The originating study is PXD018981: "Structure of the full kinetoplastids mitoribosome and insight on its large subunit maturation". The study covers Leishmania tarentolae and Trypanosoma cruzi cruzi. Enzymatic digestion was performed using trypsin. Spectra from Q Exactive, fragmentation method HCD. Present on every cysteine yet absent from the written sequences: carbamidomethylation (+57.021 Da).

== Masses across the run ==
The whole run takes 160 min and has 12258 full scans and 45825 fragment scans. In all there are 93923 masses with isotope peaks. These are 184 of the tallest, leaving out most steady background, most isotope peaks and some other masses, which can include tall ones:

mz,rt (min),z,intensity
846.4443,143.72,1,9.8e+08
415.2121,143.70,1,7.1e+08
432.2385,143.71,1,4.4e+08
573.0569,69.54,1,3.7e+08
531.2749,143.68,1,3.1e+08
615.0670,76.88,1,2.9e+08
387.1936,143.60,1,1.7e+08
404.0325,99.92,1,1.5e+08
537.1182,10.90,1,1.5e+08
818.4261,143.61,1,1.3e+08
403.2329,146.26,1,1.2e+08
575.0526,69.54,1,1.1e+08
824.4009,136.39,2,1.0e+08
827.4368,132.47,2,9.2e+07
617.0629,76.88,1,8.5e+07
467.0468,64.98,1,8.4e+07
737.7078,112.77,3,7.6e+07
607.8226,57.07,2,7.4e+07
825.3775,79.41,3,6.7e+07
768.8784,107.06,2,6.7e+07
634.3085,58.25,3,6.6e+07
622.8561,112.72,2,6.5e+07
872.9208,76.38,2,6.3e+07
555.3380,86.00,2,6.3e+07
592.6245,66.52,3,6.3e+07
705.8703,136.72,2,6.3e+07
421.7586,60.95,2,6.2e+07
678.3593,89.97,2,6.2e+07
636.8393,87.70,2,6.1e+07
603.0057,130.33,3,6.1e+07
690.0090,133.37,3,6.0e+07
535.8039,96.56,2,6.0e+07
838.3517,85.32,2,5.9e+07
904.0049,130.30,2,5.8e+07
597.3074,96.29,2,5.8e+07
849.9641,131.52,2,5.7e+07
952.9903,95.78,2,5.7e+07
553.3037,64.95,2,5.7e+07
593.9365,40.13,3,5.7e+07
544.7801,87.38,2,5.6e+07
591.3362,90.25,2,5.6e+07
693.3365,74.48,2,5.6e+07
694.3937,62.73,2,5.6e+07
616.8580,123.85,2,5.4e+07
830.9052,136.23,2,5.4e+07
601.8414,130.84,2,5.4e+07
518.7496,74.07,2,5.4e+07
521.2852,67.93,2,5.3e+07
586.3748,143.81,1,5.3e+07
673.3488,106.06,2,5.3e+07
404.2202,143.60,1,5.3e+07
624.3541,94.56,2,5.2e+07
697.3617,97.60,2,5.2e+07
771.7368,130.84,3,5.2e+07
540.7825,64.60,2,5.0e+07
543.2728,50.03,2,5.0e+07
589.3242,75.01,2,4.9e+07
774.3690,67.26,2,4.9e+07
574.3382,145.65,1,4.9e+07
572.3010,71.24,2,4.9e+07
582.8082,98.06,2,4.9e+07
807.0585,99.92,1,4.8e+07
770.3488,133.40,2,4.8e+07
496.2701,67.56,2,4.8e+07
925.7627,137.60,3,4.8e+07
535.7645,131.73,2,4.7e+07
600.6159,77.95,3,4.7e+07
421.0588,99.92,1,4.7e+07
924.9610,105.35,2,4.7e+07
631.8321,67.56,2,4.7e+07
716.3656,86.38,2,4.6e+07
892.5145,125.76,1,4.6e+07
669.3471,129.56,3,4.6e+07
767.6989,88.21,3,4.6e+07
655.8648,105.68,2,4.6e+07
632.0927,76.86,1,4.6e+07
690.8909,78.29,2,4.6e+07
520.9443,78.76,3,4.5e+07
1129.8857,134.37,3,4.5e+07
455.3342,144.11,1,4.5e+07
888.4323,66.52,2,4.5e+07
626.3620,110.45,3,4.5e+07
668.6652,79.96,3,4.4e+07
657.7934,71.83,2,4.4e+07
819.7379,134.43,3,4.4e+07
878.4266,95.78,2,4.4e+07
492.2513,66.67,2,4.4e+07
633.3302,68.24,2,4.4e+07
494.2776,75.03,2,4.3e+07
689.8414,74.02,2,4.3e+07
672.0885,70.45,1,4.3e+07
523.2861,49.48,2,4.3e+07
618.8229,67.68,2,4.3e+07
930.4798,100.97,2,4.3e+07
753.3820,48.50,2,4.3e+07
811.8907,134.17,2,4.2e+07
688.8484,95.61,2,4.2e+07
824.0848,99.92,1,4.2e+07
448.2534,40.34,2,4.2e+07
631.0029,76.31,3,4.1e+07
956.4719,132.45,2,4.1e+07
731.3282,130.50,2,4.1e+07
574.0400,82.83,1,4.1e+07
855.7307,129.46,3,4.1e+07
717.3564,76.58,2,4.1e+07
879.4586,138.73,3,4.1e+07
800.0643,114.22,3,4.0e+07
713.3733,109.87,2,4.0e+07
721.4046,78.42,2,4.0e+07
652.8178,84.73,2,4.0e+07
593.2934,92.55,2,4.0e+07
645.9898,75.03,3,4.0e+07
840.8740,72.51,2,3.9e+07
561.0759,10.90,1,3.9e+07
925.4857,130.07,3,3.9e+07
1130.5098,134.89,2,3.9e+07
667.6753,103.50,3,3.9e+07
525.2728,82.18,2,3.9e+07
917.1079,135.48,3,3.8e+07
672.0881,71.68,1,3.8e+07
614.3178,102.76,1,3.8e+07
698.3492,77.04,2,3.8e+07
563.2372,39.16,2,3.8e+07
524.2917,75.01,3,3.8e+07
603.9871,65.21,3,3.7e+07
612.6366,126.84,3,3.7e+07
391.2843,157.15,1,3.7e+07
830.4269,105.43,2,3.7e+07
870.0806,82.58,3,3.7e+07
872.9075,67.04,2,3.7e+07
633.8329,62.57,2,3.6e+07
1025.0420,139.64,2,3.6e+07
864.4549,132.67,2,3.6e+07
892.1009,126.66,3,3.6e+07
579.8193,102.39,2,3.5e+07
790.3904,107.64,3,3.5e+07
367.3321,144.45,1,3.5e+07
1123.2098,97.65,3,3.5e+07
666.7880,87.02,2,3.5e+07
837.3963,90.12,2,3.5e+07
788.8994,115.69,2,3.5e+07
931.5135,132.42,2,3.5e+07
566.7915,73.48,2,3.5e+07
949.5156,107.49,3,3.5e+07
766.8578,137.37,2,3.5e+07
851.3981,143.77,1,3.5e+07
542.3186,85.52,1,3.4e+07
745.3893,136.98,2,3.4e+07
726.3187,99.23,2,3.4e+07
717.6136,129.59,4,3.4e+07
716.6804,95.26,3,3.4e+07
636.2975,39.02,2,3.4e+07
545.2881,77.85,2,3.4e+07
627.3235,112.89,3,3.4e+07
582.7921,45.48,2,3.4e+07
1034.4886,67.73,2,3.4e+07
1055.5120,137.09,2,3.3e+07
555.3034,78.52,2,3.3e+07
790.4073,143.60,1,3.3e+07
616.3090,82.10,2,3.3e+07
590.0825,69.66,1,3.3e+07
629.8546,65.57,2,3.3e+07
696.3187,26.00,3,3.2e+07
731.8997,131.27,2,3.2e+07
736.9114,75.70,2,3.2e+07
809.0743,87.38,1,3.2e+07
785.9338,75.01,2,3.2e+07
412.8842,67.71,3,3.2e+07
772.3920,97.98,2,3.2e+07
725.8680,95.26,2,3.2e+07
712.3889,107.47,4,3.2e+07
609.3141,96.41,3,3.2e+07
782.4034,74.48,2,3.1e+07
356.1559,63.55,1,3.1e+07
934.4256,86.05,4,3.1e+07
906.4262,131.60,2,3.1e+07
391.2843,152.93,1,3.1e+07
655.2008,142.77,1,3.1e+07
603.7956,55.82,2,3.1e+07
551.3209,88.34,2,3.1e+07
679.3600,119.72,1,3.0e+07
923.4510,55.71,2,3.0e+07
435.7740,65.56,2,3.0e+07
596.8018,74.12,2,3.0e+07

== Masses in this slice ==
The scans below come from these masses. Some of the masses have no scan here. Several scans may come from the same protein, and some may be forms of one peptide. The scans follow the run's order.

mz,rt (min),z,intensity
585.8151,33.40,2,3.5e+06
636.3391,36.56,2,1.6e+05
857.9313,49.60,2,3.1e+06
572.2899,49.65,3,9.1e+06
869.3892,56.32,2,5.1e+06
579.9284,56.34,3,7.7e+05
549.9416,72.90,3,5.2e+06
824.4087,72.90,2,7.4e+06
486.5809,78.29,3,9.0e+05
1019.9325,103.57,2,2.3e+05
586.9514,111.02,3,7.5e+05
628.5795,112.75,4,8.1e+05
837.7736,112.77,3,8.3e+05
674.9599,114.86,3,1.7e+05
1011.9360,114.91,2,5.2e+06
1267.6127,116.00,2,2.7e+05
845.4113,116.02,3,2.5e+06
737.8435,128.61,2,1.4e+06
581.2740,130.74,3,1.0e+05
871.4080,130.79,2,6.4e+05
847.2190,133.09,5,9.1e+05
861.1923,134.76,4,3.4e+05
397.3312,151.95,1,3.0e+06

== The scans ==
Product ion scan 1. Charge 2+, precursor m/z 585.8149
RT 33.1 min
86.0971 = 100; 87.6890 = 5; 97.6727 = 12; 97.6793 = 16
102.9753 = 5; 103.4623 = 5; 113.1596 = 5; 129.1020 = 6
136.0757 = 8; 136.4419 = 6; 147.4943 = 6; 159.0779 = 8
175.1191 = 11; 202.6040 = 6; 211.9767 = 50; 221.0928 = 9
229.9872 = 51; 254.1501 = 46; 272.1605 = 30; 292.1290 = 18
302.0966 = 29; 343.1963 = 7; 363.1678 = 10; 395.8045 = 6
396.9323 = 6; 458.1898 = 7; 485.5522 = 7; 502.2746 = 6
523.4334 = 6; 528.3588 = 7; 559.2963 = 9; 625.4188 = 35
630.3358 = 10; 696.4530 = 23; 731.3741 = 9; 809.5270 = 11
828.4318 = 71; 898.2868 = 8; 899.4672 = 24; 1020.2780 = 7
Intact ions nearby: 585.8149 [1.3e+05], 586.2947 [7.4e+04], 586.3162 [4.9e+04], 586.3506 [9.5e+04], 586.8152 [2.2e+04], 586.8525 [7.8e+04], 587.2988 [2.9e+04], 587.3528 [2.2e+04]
Proposed sequence: ASIAPTAQQQR (prob. 0.99)
Interpreted peaks: 175.1191 (y1), 559.2963 (y4), 630.3358 (y5), 731.3741 (y6), 828.4318 (y7), 899.4672 (y8), 159.0779 (b2), 272.1605 (b3), 343.1963 (b4), 254.1501 (b3-H2O), 86.0971 (imm. L/I)

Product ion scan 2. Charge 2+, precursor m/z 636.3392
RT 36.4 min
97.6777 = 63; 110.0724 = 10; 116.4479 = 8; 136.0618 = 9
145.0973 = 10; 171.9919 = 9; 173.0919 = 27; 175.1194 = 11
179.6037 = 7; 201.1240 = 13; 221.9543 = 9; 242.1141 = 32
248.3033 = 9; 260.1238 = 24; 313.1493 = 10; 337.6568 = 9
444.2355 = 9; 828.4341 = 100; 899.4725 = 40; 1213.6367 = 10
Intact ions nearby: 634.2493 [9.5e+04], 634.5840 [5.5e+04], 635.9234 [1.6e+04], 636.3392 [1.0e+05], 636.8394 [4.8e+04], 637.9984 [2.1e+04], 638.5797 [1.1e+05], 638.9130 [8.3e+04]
Against scan 1, this peptide measures about 101.05 Da heavier. Shared peaks include scan 1's y1, y7 and y8. Moved by the same mass: scan 1's b2 to 260.1238 (b3 here).
Proposed sequence: TASIAPTAQQQR (prob. 0.90)
Interpreted peaks: 175.1194 (y1), 828.4341 (y7), 899.4725 (y8), 173.0919 (b2), 260.1238 (b3), 242.1141 (b3-H2O), 145.0973 (a2), 201.1240 (internal SI)

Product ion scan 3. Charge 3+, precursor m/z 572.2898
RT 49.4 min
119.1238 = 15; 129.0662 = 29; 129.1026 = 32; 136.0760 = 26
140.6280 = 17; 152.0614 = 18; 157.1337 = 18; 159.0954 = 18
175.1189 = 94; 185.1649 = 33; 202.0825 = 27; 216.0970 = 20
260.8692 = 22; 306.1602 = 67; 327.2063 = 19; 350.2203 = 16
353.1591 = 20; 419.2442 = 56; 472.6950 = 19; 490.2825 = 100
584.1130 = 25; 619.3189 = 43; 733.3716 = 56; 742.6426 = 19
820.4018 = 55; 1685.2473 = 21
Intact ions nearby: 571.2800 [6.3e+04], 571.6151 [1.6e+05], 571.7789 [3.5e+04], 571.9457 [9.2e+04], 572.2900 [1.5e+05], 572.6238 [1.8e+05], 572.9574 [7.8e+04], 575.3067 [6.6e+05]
Proposed sequence: IVHQTSTGASNEALMR (prob. 0.99)
Interpreted peaks: 175.1189 (y1), 306.1602 (y2), 419.2442 (y3), 490.2825 (y4), 619.3189 (y5), 733.3716 (y6), 820.4018 (y7), 350.2203 (b3), 185.1649 (a2), 129.0662 (internal GA), 202.0825 (internal SN), 216.0970 (internal GAS)

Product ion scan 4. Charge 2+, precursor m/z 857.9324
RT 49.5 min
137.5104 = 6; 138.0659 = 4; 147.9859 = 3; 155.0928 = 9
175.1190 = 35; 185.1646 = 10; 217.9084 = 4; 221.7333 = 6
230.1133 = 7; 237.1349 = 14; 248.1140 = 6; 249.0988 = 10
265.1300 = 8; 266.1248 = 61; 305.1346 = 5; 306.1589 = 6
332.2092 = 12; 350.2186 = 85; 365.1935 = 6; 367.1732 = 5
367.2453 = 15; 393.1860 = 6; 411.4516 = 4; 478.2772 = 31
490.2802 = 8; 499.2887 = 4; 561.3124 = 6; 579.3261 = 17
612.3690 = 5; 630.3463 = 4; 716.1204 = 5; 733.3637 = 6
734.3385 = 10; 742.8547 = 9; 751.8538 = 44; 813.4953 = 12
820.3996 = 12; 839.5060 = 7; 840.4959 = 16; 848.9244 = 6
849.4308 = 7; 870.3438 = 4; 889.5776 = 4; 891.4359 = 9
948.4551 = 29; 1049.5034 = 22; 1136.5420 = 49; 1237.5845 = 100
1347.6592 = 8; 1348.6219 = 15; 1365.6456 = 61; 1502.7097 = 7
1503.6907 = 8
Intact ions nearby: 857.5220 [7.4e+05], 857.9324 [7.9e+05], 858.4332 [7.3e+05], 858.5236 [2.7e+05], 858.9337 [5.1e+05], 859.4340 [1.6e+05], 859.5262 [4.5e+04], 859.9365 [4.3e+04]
Same neutral mass as scan 3, at another charge and at about the same time. Shared peaks include that scan's b3, y1, y2, y4, y6 and y7.
Proposed sequence: IVHQTSTGASNEALMR (prob. 0.99)
Interpreted peaks: 175.1190 (y1), 306.1589 (y2), 490.2802 (y4), 733.3637 (y6), 820.3996 (y7), 891.4359 (y8), 948.4551 (y9), 1049.5034 (y10), 1136.5420 (y11), 1237.5845 (y12), 1365.6456 (y13), 1502.7097 (y14), 751.8538 (y14++), 350.2186 (b3), 478.2772 (b4), 579.3261 (b5), 1348.6219 (y13-NH3), 742.8547 (y14-H2O++), 332.2092 (b3-H2O), 561.3124 (b5-H2O), 185.1646 (a2), 848.9244 (parent-H2O++), 230.1133 (internal QT), 237.1349 (internal VH), 266.1248 (internal HQ), 365.1935 (internal VHQ), 367.1732 (internal HQT), 849.4308 (parent-H2O++ iso1)

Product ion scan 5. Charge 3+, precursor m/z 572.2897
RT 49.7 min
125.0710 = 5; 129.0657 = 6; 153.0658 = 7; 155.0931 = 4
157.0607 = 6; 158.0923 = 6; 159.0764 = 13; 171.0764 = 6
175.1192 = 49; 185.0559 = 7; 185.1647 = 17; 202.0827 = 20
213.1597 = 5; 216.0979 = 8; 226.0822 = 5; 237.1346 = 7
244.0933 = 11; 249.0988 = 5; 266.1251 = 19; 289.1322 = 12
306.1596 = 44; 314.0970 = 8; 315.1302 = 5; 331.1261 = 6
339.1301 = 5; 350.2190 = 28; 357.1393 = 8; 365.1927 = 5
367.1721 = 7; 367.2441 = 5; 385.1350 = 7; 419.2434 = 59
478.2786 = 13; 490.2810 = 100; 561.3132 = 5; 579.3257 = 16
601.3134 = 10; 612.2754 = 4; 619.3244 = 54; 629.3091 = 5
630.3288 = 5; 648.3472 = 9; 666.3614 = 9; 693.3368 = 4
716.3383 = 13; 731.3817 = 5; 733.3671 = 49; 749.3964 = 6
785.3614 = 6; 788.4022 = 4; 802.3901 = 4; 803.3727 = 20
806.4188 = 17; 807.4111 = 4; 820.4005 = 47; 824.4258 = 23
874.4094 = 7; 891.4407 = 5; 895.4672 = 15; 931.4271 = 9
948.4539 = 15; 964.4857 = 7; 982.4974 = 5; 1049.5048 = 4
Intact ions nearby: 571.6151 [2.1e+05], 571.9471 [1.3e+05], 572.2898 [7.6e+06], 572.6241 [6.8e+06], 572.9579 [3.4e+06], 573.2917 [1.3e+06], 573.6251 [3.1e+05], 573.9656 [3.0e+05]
Same precursor as scan 3 and at about the same time. The peaks in common include scan 3's b3, y1, y2, y3, y4, y5, y6 and y7.
Proposed sequence: IVHQTSTGASNEALMR (prob. 0.99)
Interpreted peaks: 175.1192 (y1), 306.1596 (y2), 419.2434 (y3), 490.2810 (y4), 619.3244 (y5), 733.3671 (y6), 820.4005 (y7), 891.4407 (y8), 948.4539 (y9), 1049.5048 (y10), 213.1597 (b2), 350.2190 (b3), 478.2786 (b4), 579.3257 (b5), 666.3614 (b6), 824.4258 (b8), 895.4672 (b9), 982.4974 (b10), 158.0923 (y1-NH3), 289.1322 (y2-NH3), 601.3134 (y5-H2O), 716.3383 (y6-NH3), 802.3901 (y7-H2O), 803.3727 (y7-NH3), 874.4094 (y8-NH3), 931.4271 (y9-NH3), 561.3132 (b5-H2O), 648.3472 (b6-H2O), 749.3964 (b7-H2O), 806.4188 (b8-H2O), 964.4857 (b10-H2O), 185.1647 (a2), 129.0657 (internal GA), 159.0764 (internal TG), 202.0827 (internal SN), 216.0979 (internal GAS), 226.0822 (internal NE-H2O), 237.1346 (internal VH), 244.0933 (internal NE), 266.1251 (internal HQ), 315.1302 (internal NEA), 331.1261 (internal SNE), 365.1927 (internal VHQ), 367.1721 (internal HQT)

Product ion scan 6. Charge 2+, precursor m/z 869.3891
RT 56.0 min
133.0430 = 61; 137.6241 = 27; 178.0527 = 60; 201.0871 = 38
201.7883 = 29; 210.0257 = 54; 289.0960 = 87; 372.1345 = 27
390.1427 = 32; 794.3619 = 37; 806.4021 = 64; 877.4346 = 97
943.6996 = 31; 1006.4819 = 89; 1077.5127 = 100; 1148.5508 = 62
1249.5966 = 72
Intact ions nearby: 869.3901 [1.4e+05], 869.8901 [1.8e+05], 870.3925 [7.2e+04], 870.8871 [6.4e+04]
Proposed sequence: AECQTAAEATDVTQSR (prob. 0.90)
Interpreted peaks: 806.4021 (y7), 877.4346 (y8), 1006.4819 (y9), 1077.5127 (y10), 1148.5508 (y11), 1249.5966 (y12), 201.0871 (b2), 289.0960 (internal CQ), 372.1345 (internal CQT-H2O), 390.1427 (internal CQT), 133.0430 (imm. C(cam))

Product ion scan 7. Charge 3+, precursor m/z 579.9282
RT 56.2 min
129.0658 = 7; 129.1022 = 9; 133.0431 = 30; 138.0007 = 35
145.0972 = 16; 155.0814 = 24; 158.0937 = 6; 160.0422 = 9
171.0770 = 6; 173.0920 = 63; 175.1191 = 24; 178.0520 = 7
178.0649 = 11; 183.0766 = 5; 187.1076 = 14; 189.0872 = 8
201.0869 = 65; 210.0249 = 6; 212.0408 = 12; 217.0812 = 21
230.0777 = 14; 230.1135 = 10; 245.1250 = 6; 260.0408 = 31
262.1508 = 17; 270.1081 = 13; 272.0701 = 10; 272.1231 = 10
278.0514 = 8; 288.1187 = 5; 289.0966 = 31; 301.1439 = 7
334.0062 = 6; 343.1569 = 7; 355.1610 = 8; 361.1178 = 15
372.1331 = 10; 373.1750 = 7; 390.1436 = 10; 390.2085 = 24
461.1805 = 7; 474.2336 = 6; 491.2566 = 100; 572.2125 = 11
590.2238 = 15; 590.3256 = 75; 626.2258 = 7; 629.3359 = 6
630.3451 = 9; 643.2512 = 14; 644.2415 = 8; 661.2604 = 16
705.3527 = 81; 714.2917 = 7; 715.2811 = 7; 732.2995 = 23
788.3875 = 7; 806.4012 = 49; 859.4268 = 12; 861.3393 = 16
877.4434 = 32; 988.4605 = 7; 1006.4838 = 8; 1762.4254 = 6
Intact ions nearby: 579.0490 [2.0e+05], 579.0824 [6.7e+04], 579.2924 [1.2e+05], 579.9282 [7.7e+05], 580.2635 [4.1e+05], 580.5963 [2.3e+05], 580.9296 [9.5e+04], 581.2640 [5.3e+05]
Same neutral mass as scan 6, at another charge and at about the same time. Recurring here: that scan's b2, y7, y8 and y9.
Proposed sequence: AECQTAAEATDVTQSR (prob. 0.99)
Interpreted peaks: 175.1191 (y1), 262.1508 (y2), 390.2085 (y3), 491.2566 (y4), 590.3256 (y5), 705.3527 (y6), 806.4012 (y7), 877.4434 (y8), 1006.4838 (y9), 201.0869 (b2), 361.1178 (b3), 590.2238 (b5), 661.2604 (b6), 732.2995 (b7), 861.3393 (b8), 158.0937 (y1-NH3), 245.1250 (y2-NH3), 474.2336 (y4-NH3), 788.3875 (y7-H2O), 859.4268 (y8-H2O), 988.4605 (y9-H2O), 183.0766 (b2-H2O), 572.2125 (b5-H2O), 643.2512 (b6-H2O), 714.2917 (b7-H2O), 173.0920 (a2), 189.0872 (internal TD-CO), 217.0812 (internal TD), 230.1135 (internal QT), 270.1081 (internal ATD-H2O), 272.1231 (internal AAE), 288.1187 (internal ATD), 289.0966 (internal CQ), 372.1331 (internal CQT-H2O), 373.1750 (internal TAAE), 390.1436 (internal CQT), 461.1805 (internal CQTA), 133.0431 (imm. C(cam))

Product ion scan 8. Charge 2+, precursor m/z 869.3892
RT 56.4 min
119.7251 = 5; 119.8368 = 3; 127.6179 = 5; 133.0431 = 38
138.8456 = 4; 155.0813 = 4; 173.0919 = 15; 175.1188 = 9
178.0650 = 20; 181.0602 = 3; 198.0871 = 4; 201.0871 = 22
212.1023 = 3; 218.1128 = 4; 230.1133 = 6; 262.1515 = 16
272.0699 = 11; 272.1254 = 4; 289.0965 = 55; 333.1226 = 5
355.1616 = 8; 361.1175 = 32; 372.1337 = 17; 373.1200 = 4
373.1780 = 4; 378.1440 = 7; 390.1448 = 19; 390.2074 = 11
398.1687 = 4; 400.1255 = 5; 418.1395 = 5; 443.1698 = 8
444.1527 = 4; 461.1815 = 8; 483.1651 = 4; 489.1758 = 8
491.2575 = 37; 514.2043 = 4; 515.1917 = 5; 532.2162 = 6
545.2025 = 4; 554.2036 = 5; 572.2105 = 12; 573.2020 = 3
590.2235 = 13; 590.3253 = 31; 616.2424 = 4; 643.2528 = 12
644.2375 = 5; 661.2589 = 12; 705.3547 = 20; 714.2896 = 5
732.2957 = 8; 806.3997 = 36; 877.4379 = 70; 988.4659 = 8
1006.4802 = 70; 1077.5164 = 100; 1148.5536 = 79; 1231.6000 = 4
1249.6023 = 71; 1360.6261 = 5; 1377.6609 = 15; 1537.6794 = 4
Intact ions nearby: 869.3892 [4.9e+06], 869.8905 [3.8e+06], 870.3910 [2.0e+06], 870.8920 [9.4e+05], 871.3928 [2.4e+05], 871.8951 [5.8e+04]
Same precursor as scan 6 and at about the same time. Recurring here: scan 6's b2, y7, y8, y9, y10, y11 and y12.
Proposed sequence: AECQTAAEATDVTQSR (prob. 0.99)
Interpreted peaks: 175.1188 (y1), 262.1515 (y2), 390.2074 (y3), 491.2575 (y4), 590.3253 (y5), 705.3547 (y6), 806.3997 (y7), 877.4379 (y8), 1006.4802 (y9), 1077.5164 (y10), 1148.5536 (y11), 1249.6023 (y12), 1377.6609 (y13), 1537.6794 (y14), 201.0871 (b2), 361.1175 (b3), 489.1758 (b4), 590.2235 (b5), 661.2589 (b6), 732.2957 (b7), 988.4659 (y9-H2O), 1231.6000 (y12-H2O), 1360.6261 (y13-NH3), 572.2105 (b5-H2O), 573.2020 (b5-NH3), 643.2528 (b6-H2O), 644.2375 (b6-NH3), 714.2896 (b7-H2O), 173.0919 (a2), 333.1226 (a3), 461.1815 (a4), 212.1023 (internal QT-H2O), 230.1133 (internal QT), 272.1254 (internal AAE), 289.0965 (internal CQ), 372.1337 (internal CQT-H2O), 390.1448 (internal CQT), 400.1255 (internal ECQ-H2O), 418.1395 (internal ECQ), 133.0431 (imm. C(cam))

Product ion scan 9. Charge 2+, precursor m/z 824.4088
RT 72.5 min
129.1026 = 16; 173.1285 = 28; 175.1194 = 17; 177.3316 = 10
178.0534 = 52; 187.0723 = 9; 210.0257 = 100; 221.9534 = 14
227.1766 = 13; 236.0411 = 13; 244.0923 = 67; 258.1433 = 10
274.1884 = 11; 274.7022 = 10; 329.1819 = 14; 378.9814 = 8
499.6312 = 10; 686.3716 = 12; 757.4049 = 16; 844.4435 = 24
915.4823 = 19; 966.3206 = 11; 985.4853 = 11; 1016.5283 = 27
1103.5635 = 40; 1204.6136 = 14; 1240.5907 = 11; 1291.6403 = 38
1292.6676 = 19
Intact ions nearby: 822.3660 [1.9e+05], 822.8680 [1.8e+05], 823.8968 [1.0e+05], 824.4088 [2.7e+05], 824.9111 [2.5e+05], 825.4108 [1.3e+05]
Proposed sequence: DAGLSTSTASAGHAFVR (prob. 0.99)
Interpreted peaks: 175.1194 (y1), 274.1884 (y2), 686.3716 (y6), 757.4049 (y7), 844.4435 (y8), 915.4823 (y9), 1016.5283 (y10), 1103.5635 (y11), 1204.6136 (y12), 1291.6403 (y13), 187.0723 (b2), 244.0923 (b3), 258.1433 (internal GLS), 329.1819 (internal AGLS)

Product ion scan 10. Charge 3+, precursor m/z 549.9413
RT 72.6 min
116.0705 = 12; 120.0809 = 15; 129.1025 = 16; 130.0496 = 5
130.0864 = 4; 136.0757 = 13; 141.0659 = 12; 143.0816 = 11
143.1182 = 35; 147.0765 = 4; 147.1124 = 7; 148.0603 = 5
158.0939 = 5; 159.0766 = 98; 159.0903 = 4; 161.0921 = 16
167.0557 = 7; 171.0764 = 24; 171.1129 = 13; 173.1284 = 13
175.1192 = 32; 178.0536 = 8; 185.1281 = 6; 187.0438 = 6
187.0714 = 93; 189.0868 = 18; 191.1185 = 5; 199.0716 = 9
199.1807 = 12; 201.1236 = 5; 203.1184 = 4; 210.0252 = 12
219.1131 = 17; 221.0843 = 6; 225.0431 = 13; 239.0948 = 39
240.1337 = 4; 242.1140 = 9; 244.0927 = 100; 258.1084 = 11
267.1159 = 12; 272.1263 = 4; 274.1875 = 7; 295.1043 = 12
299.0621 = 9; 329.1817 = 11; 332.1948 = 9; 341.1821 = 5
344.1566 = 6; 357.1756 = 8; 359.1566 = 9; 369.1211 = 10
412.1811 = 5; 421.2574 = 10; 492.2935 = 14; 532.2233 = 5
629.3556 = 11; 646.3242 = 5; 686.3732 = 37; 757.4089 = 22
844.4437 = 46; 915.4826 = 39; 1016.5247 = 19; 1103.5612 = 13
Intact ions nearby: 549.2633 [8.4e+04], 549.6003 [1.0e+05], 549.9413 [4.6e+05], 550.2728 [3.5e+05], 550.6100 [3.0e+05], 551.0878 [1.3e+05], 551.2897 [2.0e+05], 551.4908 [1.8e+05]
Same neutral mass as scan 9, in a different charge state and at about the same time. Shared peaks include that scan's y1, y2, y6, y7, y8, y9, y10 and y11.
Proposed sequence: DAGLSTSTASAGHAFVR (prob. 0.99)
Interpreted peaks: 175.1192 (y1), 274.1875 (y2), 421.2574 (y3), 492.2935 (y4), 629.3556 (y5), 686.3732 (y6), 757.4089 (y7), 844.4437 (y8), 915.4826 (y9), 1016.5247 (y10), 1103.5612 (y11), 646.3242 (y13++), 187.0714 (b2), 244.0927 (b3), 357.1756 (b4), 158.0939 (y1-NH3), 159.0766 (a2), 329.1817 (a4), 143.1182 (internal GL-CO), 161.0921 (internal ST-CO), 171.0764 (internal ST-H2O), 171.1129 (internal GL), 173.1284 (internal LS-CO), 189.0868 (internal ST), 191.1185 (internal AF-CO), 201.1236 (internal LS), 219.1131 (internal AF), 120.0809 (imm. F)

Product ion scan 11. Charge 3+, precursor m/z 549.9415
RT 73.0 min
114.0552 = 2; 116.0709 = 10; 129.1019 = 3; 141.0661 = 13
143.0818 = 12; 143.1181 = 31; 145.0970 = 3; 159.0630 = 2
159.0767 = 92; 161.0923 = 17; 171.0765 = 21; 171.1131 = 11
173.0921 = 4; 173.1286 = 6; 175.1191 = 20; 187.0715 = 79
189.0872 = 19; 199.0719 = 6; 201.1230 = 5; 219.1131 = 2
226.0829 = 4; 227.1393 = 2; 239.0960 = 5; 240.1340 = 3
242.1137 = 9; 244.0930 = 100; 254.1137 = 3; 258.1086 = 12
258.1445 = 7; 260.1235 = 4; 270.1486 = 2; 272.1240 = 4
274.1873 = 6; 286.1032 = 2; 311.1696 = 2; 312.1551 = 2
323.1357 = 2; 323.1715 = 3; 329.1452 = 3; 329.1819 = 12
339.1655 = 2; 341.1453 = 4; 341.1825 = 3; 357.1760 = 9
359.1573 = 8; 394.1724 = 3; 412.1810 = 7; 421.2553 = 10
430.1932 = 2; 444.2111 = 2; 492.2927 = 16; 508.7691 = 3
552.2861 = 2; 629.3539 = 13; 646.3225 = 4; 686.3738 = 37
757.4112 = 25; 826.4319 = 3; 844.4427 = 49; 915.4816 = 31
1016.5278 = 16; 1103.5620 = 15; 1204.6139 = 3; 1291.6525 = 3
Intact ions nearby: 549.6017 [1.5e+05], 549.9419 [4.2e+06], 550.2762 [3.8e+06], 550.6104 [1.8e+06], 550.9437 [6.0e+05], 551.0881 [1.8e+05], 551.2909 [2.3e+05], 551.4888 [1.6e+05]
The same neutral mass as scan 9, in a different charge state and at about the same time. Shared peaks include scan 9's y6, y7, y8, y9, y10, y11, y12 and y13.
Proposed sequence: DAGLSTSTASAGHAFVR (prob. 0.99)
Interpreted peaks: 175.1191 (y1), 274.1873 (y2), 421.2553 (y3), 492.2927 (y4), 629.3539 (y5), 686.3738 (y6), 757.4112 (y7), 844.4427 (y8), 915.4816 (y9), 1016.5278 (y10), 508.7691 (y10++), 1103.5620 (y11), 552.2861 (y11++), 1204.6139 (y12), 1291.6525 (y13), 646.3225 (y13++), 187.0715 (b2), 244.0930 (b3), 357.1760 (b4), 444.2111 (b5), 826.4319 (y8-H2O), 226.0829 (b3-H2O), 339.1655 (b4-H2O), 159.0767 (a2), 329.1819 (a4), 143.1181 (internal GL-CO), 145.0970 (internal TA-CO), 161.0923 (internal ST-CO), 171.0765 (internal ST-H2O), 171.1131 (internal GL), 173.0921 (internal TA), 173.1286 (internal LS-CO), 189.0872 (internal ST), 201.1230 (internal LS), 219.1131 (internal AF), 240.1340 (internal GLS-H2O), 242.1137 (internal STA-H2O), 258.1445 (internal GLS), 260.1235 (internal STA)

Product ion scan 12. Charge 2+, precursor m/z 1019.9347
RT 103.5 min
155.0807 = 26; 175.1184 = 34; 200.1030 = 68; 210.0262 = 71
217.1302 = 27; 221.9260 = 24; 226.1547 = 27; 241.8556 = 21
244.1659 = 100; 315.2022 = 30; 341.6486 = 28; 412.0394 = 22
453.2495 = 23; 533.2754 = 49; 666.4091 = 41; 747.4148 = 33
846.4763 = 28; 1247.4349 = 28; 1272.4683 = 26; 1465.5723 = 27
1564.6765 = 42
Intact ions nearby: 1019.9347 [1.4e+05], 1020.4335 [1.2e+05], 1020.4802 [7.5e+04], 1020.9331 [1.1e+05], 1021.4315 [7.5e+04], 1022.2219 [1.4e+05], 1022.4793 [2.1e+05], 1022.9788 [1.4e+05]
Proposed sequence: GAAQM(ox)DDEEDDVLTSMAPK (prob. 0.90)
Interpreted peaks: 244.1659 (y2), 315.2022 (y3), 533.2754 (y5), 747.4148 (y7), 846.4763 (y8), 1564.6765 (y14), 200.1030 (b3), 226.1547 (y2-H2O)

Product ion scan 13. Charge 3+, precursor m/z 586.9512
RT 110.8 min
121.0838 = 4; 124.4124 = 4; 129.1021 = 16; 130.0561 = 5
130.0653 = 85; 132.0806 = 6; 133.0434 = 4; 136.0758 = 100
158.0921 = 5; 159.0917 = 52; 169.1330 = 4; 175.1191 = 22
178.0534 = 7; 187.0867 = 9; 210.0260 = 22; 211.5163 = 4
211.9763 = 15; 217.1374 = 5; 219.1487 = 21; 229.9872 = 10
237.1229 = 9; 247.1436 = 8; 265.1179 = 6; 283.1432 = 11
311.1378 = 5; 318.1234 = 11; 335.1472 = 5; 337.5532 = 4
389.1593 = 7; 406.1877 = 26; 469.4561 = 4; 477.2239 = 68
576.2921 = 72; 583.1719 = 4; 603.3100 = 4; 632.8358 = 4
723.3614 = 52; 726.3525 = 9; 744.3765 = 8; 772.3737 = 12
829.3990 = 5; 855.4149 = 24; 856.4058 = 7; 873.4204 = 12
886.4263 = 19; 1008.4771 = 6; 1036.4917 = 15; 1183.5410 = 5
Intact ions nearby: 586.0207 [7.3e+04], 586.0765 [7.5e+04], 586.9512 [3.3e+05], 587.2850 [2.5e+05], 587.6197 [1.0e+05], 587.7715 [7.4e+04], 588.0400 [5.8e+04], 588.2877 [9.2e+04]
Proposed sequence: QRETAWTYFVAACR (prob. 0.99)
Interpreted peaks: 175.1191 (y1), 335.1472 (y2), 406.1877 (y3), 477.2239 (y4), 576.2921 (y5), 723.3614 (y6), 886.4263 (y7), 772.3737 (b6), 873.4204 (b7), 1036.4917 (b8), 158.0921 (y1-NH3), 318.1234 (y2-NH3), 389.1593 (y3-NH3), 855.4149 (b7-H2O), 744.3765 (a6), 219.1487 (internal FV-CO), 237.1229 (internal TY-CO), 247.1436 (internal FV), 265.1179 (internal TY), 283.1432 (internal YF-CO), 311.1378 (internal YF), 133.0434 (imm. C(cam)), 136.0758 (imm. Y), 159.0917 (imm. W)

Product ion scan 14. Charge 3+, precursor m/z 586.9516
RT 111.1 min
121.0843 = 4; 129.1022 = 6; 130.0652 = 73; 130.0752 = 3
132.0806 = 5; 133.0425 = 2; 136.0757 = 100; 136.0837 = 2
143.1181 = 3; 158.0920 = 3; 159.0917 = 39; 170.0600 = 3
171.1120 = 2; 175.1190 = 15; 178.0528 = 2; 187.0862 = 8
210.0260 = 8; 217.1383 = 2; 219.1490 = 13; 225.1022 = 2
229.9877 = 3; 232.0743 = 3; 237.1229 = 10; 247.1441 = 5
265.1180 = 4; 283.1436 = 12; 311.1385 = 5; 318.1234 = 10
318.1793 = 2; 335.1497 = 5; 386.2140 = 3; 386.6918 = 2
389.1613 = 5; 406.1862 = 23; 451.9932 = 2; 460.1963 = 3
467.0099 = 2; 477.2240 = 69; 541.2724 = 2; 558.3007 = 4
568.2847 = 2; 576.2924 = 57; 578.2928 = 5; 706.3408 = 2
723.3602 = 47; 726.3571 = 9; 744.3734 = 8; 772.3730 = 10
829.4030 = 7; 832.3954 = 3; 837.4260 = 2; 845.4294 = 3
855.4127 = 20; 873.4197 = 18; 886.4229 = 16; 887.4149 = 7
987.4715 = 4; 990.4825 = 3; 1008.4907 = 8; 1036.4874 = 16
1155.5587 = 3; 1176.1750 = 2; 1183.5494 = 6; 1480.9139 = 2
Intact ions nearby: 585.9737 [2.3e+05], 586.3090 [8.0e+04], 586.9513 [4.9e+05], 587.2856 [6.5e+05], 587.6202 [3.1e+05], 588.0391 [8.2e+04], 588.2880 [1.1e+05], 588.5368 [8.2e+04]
Same precursor as scan 13 and at about the same time. Shared peaks include scan 13's b8, y1, y2, y3, y4, y5, y6 and y7.
Proposed sequence: QRETAWTYFVAACR (prob. 0.99)
Interpreted peaks: 175.1190 (y1), 335.1497 (y2), 406.1862 (y3), 477.2240 (y4), 576.2924 (y5), 723.3602 (y6), 886.4229 (y7), 987.4715 (y8), 772.3730 (b6), 386.6918 (b6++), 873.4197 (b7), 1036.4874 (b8), 1183.5494 (b9), 158.0920 (y1-NH3), 318.1234 (y2-NH3), 389.1613 (y3-NH3), 460.1963 (y4-NH3), 706.3408 (y6-NH3), 568.2847 (b5-H2O), 855.4127 (b7-H2O), 386.2140 (a3), 744.3734 (a6), 845.4294 (a7), 1008.4907 (a8), 1155.5587 (a9), 143.1181 (internal VA-CO), 171.1120 (internal VA), 219.1490 (internal FV-CO), 232.0743 (internal AC), 237.1229 (internal TY-CO), 247.1441 (internal FV), 265.1180 (internal TY), 283.1436 (internal YF-CO), 311.1385 (internal YF), 318.1793 (internal FVA), 133.0425 (imm. C(cam)), 136.0757 (imm. Y), 159.0917 (imm. W)

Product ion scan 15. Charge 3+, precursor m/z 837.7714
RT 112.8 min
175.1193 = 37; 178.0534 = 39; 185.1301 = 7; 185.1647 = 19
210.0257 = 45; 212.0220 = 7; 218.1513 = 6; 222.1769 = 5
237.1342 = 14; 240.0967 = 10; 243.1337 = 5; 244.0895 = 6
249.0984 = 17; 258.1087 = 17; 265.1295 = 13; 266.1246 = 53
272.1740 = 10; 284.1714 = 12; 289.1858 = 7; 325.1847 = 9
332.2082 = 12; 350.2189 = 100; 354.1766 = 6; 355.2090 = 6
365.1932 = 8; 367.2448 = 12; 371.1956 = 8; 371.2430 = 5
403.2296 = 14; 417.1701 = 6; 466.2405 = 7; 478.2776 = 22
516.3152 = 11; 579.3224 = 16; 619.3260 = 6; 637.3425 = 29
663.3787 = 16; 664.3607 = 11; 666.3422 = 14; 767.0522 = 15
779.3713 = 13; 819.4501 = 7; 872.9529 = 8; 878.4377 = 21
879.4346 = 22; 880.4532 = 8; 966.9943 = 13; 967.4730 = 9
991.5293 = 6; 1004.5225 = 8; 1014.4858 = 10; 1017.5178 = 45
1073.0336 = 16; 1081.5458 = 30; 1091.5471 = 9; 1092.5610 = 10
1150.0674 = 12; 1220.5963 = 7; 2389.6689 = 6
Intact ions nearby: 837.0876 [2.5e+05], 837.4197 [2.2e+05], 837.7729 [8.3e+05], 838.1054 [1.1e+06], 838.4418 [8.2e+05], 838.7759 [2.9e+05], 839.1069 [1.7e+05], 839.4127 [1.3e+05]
Relative to scan 4, this peptide measures about 796.44 Da heavier. Recurring here: that scan's b3, b4, b5 and y1. Shifted by that mass, divided by the ion's charge: scan 4's y14++ to 1150.0674 (y21++ here).
Proposed sequence: IVHQTSTGASNEALMRELGVLER (prob. 0.90)
Interpreted peaks: 175.1193 (y1), 516.3152 (y4), 872.9529 (y16++), 966.9943 (y18++), 1017.5178 (y19++), 1081.5458 (y20++), 1150.0674 (y21++), 767.0522 (y21+++), 350.2189 (b3), 478.2776 (b4), 579.3224 (b5), 1073.0336 (y20-NH3++), 332.2082 (b3-H2O), 878.4377 (b9-NH3), 185.1647 (a2), 365.1932 (internal VHQ), 466.2405 (internal VHQT), 879.4346 (b9-NH3 iso1)

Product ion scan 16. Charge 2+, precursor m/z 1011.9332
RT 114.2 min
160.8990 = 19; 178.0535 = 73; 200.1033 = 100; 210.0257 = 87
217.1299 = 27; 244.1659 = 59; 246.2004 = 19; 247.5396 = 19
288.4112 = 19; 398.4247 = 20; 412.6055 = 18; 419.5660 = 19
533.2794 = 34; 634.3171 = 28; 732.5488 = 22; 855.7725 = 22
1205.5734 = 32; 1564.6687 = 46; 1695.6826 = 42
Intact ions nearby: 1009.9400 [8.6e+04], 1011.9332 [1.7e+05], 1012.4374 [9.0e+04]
Compared with scan 12, this peptide measures about 16.00 Da lighter. Recurring here: scan 12's b3, y2, y5 and y14.
Proposed sequence: GAAQMDDEEDDVLTSMAPK (prob. 0.90)
Interpreted peaks: 244.1659 (y2), 533.2794 (y5), 1205.5734 (y11), 1564.6687 (y14), 200.1033 (b3)

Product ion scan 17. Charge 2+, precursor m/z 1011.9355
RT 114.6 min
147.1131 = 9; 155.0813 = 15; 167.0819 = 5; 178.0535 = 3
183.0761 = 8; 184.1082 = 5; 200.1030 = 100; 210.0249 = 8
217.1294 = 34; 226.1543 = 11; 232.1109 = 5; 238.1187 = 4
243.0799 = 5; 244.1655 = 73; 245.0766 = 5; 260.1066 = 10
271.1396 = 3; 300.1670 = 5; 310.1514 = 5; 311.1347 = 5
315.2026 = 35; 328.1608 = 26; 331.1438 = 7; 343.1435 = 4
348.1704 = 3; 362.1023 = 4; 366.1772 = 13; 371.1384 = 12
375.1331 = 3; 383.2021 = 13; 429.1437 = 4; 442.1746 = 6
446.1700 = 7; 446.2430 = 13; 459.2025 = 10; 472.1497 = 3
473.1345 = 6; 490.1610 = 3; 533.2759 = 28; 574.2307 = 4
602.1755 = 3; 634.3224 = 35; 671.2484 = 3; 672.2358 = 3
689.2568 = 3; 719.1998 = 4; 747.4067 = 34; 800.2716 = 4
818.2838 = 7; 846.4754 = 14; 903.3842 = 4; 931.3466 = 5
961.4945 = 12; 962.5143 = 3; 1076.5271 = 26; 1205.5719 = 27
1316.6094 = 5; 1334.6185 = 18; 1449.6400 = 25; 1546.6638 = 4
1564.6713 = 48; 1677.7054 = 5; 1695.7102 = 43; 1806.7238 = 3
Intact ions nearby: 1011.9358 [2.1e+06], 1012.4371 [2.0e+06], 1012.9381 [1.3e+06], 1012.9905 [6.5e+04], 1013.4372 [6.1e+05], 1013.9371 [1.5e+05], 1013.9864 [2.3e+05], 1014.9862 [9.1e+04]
The same precursor as scan 16 and at about the same time. Recurring here: that scan's b3, y2, y5, y11 and y14.
Proposed sequence: GAAQMDDEEDDVLTSMAPK (prob. 0.99)
Interpreted peaks: 147.1131 (y1), 244.1655 (y2), 315.2026 (y3), 446.2430 (y4), 533.2759 (y5), 634.3224 (y6), 747.4067 (y7), 846.4754 (y8), 961.4945 (y9), 1076.5271 (y10), 1205.5719 (y11), 1334.6185 (y12), 1449.6400 (y13), 1564.6713 (y14), 1695.7102 (y15), 200.1030 (b3), 328.1608 (b4), 459.2025 (b5), 574.2307 (b6), 689.2568 (b7), 226.1543 (y2-H2O), 1316.6094 (y12-H2O), 1546.6638 (y14-H2O), 1677.7054 (y15-H2O), 903.3842 (y16-H2O++), 310.1514 (b4-H2O), 311.1347 (b4-NH3), 442.1746 (b5-NH3), 671.2484 (b7-H2O), 672.2358 (b7-NH3), 300.1670 (a4), 232.1109 (internal QM-CO), 245.0766 (internal DE), 260.1066 (internal QM), 271.1396 (internal AAQ), 331.1438 (internal AQM), 362.1023 (internal MDD), 375.1331 (internal QMD), 446.1700 (internal AQMD), 490.1610 (internal QMDD)

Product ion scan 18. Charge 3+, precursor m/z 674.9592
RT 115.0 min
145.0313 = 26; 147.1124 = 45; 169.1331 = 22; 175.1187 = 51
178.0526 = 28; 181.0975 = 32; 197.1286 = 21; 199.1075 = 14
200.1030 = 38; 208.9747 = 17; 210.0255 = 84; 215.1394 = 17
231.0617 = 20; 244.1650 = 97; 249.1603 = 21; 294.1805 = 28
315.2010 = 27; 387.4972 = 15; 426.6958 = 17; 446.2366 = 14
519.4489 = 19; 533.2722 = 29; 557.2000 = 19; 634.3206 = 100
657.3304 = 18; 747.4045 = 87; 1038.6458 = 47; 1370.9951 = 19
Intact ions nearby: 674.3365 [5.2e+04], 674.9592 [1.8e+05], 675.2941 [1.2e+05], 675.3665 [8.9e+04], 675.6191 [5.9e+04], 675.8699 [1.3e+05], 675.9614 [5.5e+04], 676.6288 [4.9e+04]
Same neutral mass as scan 17, in a different charge state and at about the same time. The peaks in common include that scan's b3, y1, y2, y3, y4, y5, y6 and y7.
Proposed sequence: GAAQMDDEEDDVLTSMAPK (prob. 0.90)
Interpreted peaks: 147.1124 (y1), 244.1650 (y2), 315.2010 (y3), 446.2366 (y4), 533.2722 (y5), 634.3206 (y6), 747.4045 (y7), 200.1030 (b3), 557.2000 (b6-NH3), 197.1286 (internal LT-H2O), 215.1394 (internal LT), 231.0617 (internal DD)

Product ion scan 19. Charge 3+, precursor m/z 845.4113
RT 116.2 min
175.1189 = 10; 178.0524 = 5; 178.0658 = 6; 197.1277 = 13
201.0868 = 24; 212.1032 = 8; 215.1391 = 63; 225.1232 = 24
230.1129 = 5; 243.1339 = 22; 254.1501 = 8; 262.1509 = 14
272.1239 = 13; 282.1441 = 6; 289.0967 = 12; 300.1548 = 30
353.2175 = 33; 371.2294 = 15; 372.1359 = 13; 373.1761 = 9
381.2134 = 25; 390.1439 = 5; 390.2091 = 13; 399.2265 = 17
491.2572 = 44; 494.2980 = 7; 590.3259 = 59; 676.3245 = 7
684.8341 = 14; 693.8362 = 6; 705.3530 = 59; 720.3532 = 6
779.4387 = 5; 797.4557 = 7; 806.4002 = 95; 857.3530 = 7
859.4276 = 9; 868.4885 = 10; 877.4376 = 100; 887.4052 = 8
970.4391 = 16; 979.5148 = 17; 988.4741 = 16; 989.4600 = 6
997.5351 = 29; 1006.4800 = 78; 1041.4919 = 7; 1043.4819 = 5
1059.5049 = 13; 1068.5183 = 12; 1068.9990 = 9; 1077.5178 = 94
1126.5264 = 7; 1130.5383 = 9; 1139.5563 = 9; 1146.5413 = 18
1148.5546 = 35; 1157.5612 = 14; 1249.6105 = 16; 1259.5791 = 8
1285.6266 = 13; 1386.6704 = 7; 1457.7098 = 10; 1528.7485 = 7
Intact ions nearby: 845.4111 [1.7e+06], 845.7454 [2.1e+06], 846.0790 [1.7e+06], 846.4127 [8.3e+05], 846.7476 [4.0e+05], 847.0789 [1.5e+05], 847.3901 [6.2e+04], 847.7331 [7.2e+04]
Relative to scan 8, this peptide measures about 796.45 Da heavier. Shared peaks include scan 8's y5, y6, y7, y8, y9, y10, y11 and y12. Moved by the same mass: scan 8's b2 to 997.5351 (b9 here), b3 to 1157.5612 (b10 here), b4 to 1285.6266 (b11 here), b5 to 1386.6704 (b12 here), b6 to 1457.7098 (b13 here).
Proposed sequence: ELGVLERAECQTAAEATDVTQSR (prob. 0.99)
Interpreted peaks: 175.1189 (y1), 262.1509 (y2), 390.2091 (y3), 491.2572 (y4), 590.3259 (y5), 705.3530 (y6), 806.4002 (y7), 877.4376 (y8), 1006.4800 (y9), 1077.5178 (y10), 1148.5546 (y11), 1249.6105 (y12), 1146.5413 (y21++), 243.1339 (b2), 300.1548 (b3), 399.2265 (b4), 797.4557 (b7), 868.4885 (b8), 997.5351 (b9), 1157.5612 (b10), 1285.6266 (b11), 1386.6704 (b12), 693.8362 (b12++), 1457.7098 (b13), 1528.7485 (b14), 859.4276 (y8-H2O), 988.4741 (y9-H2O), 989.4600 (y9-NH3), 1059.5049 (y10-H2O), 1130.5383 (y11-H2O), 225.1232 (b2-H2O), 282.1441 (b3-H2O), 381.2134 (b4-H2O), 494.2980 (b5-H2O), 779.4387 (b7-H2O), 979.5148 (b9-H2O), 1139.5563 (b10-H2O), 684.8341 (b12-H2O++), 720.3532 (b13-H2O++), 215.1391 (a2), 371.2294 (a4), 201.0868 (internal AE), 212.1032 (internal QT-H2O), 230.1129 (internal QT), 272.1239 (internal AAE), 289.0967 (internal CQ), 372.1359 (internal CQT-H2O), 390.1439 (internal CQT)

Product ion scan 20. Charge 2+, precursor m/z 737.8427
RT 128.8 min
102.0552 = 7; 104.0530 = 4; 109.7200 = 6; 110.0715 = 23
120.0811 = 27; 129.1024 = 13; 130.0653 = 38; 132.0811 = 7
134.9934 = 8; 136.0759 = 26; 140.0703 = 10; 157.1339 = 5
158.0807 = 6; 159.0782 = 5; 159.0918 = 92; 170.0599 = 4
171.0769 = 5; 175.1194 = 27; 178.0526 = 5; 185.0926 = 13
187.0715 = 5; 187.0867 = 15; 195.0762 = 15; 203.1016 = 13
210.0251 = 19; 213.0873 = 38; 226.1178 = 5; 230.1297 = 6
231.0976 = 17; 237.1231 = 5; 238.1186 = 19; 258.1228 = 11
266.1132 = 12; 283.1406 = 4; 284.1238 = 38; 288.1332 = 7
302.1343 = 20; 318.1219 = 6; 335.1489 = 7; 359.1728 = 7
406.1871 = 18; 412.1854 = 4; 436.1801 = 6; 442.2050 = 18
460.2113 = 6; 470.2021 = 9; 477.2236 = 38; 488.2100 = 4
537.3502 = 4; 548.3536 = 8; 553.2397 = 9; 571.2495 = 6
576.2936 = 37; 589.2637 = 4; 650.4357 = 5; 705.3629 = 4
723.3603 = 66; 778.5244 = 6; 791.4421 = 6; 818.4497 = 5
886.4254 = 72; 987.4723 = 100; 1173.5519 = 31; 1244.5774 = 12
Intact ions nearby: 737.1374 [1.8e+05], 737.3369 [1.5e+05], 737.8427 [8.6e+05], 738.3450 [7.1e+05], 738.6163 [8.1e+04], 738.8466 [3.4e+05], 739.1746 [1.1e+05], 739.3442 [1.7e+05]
Compared with scan 13, this peptide measures about 284.16 Da lighter. The peaks in common include that scan's y1, y2, y3, y4, y5, y6 and y7. Shifted by that mass: scan 13's b6 to 488.2100 (b4 here), b7 to 589.2637 (b5 here).
Proposed sequence: ETAWTYFVAACR (prob. 0.99)
Interpreted peaks: 175.1194 (y1), 335.1489 (y2), 406.1871 (y3), 477.2236 (y4), 576.2936 (y5), 723.3603 (y6), 886.4254 (y7), 987.4723 (y8), 1173.5519 (y9), 1244.5774 (y10), 231.0976 (b2), 302.1343 (b3), 488.2100 (b4), 589.2637 (b5), 318.1219 (y2-NH3), 213.0873 (b2-H2O), 284.1238 (b3-H2O), 470.2021 (b4-H2O), 571.2495 (b5-H2O), 102.0552 (a1), 203.1016 (a2), 230.1297 (internal AW-CO), 258.1228 (internal AW), 288.1332 (internal WT), 359.1728 (internal TAW), 412.1854 (internal TYF), 120.0811 (imm. F), 136.0759 (imm. Y), 159.0918 (imm. W)

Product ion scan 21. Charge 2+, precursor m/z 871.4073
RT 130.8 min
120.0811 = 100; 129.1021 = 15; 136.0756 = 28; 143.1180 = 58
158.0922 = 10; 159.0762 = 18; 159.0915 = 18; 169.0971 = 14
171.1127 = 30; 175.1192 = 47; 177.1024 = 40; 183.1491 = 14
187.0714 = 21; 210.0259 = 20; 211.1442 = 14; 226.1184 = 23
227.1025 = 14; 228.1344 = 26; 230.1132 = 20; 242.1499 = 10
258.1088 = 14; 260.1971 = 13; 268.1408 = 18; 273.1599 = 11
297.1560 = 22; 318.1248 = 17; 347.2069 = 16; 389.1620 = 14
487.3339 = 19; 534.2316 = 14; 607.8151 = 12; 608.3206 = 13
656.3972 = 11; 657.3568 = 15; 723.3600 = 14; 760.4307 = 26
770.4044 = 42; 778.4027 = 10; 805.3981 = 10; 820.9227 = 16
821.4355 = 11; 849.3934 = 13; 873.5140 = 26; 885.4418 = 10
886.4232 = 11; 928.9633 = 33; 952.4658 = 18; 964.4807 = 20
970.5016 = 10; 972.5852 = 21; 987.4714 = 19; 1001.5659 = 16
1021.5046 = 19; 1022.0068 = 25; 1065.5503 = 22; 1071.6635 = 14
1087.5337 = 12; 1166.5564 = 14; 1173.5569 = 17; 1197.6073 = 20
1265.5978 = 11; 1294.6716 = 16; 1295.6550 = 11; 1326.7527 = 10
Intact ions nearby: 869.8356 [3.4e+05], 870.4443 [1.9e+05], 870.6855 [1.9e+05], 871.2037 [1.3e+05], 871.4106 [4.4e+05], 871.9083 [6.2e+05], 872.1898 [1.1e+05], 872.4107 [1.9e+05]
Compared with scan 13, the neutral mass is about 17.03 Da lighter. Shared peaks include that scan's y1, y6 and y7.
Proposed sequence: (pyro)-QRETAWTYFVAACR (prob. 0.99)
Interpreted peaks: 175.1192 (y1), 723.3600 (y6), 886.4232 (y7), 987.4714 (y8), 1173.5569 (y9), 268.1408 (b2), 1265.5978 (b10), 158.0922 (y1-NH3), 318.1248 (y2-NH3), 389.1620 (y3-NH3), 242.1499 (internal VAA), 120.0811 (imm. F), 136.0756 (imm. Y), 159.0915 (imm. W)

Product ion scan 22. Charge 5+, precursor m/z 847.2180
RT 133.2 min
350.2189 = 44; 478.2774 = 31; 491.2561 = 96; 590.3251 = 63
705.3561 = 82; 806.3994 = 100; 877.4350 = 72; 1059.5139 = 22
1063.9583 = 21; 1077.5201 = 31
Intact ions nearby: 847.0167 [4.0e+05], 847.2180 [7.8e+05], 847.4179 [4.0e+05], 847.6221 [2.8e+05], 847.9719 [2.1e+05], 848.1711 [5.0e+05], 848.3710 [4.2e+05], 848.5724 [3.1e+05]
Proposed sequence: IVHQTSTGASNEALMRELGVLERAECQTAAEATDVTQSR at M+2 (prob. 0.60)
Interpreted peaks: 491.2561 (y4), 590.3251 (y5), 705.3561 (y6), 806.3994 (y7), 877.4350 (y8), 1077.5201 (y10), 350.2189 (b3), 478.2774 (b4), 1059.5139 (y10-H2O)

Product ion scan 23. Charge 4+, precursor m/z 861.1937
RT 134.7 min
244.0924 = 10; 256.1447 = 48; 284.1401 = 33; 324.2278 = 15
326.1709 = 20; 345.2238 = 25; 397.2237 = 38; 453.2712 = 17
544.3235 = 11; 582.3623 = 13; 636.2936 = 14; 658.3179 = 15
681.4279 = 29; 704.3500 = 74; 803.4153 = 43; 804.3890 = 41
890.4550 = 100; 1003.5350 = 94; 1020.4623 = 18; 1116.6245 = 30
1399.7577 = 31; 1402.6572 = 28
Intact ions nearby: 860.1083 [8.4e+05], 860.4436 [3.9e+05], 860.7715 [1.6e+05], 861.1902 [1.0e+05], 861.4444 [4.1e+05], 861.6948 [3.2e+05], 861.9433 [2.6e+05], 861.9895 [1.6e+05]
Proposed sequence: GNRTDSKDTAADAVPLLETSPWLLSVCQAGIR (prob. 0.90)
Interpreted peaks: 345.2238 (y3), 544.3235 (y5), 704.3500 (y6), 803.4153 (y7), 890.4550 (y8), 1003.5350 (y9), 1116.6245 (y10), 1399.7577 (y12), 1402.6572 (b14), 256.1447 (internal PW-CO), 284.1401 (internal PW), 324.2278 (internal PLL), 397.2237 (internal PWL), 453.2712 (internal PLLE)
Probably co-isolated: VLQQLVPAAFAAEAEAGAAEQGEGIDTPAASSSER (4+, m/z 861.17): 582.3623 (b5), 636.2936 (y6), 681.4279 (b6), 804.3890 (y8), 1020.4623 (y10)

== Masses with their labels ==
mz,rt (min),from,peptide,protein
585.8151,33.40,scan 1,ASIAPTAQQQR,Uncharacterized protein (A0A640K8F8)
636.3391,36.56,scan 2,TASIAPTAQQQR,Uncharacterized protein (A0A640K8F8)
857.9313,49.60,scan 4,IVHQTSTGASNEALMR,Uncharacterized protein (A0A640K8F8)
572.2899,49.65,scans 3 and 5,IVHQTSTGASNEALMR,Uncharacterized protein (A0A640K8F8)
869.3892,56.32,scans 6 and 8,AECQTAAEATDVTQSR,Uncharacterized protein (A0A640K8F8)
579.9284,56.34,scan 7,AECQTAAEATDVTQSR,Uncharacterized protein (A0A640K8F8)
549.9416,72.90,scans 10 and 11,DAGLSTSTASAGHAFVR,Uncharacterized protein (A0A640K8F8)
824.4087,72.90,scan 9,DAGLSTSTASAGHAFVR,Uncharacterized protein (A0A640K8F8)
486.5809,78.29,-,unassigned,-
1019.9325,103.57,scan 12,GAAQM(ox)DDEEDDVLTSMAPK,Uncharacterized protein (A0A640K8F8)
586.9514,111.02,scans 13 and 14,QRETAWTYFVAACR,Uncharacterized protein (A0A640K8F8)
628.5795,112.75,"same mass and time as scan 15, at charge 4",IVHQTSTGASNEALMRELGVLER,Uncharacterized protein (A0A640K8F8)
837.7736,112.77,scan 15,IVHQTSTGASNEALMRELGVLER,Uncharacterized protein (A0A640K8F8)
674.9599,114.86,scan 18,GAAQMDDEEDDVLTSMAPK,Uncharacterized protein (A0A640K8F8)
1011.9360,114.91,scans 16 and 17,GAAQMDDEEDDVLTSMAPK,Uncharacterized protein (A0A640K8F8)
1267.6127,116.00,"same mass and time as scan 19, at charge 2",ELGVLERAECQTAAEATDVTQSR,Uncharacterized protein (A0A640K8F8)
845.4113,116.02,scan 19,ELGVLERAECQTAAEATDVTQSR,Uncharacterized protein (A0A640K8F8)
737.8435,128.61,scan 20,ETAWTYFVAACR,Uncharacterized protein (A0A640K8F8)
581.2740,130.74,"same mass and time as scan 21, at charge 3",(pyro)-QRETAWTYFVAACR,Uncharacterized protein (A0A640K8F8)
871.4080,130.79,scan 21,(pyro)-QRETAWTYFVAACR,Uncharacterized protein (A0A640K8F8)
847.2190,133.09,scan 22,IVHQTSTGASNEALMRELGVLERAECQTAAEATDVTQSR at M+2 (uncertain),"Uncharacterized protein (A0A640K8F8), if the peptide is right"
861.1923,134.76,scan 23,GNRTDSKDTAADAVPLLETSPWLLSVCQAGIR,Uncharacterized protein (A0A640K8F8)
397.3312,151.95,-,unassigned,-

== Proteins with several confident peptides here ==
- Scans 1, 2, 3, 4, 5, 6, 7, 8, 9, 10, 11, 12, 13, 14, 15, 16, 17, 18, 19, 20, 21 and 23: 11 peptides of Uncharacterized protein (LtaPh_0200400, A0A640K8F8). These scans cover residues 31-42, 46-59 and 75-181 of its 1102 residues. Scan 22 may belong here too.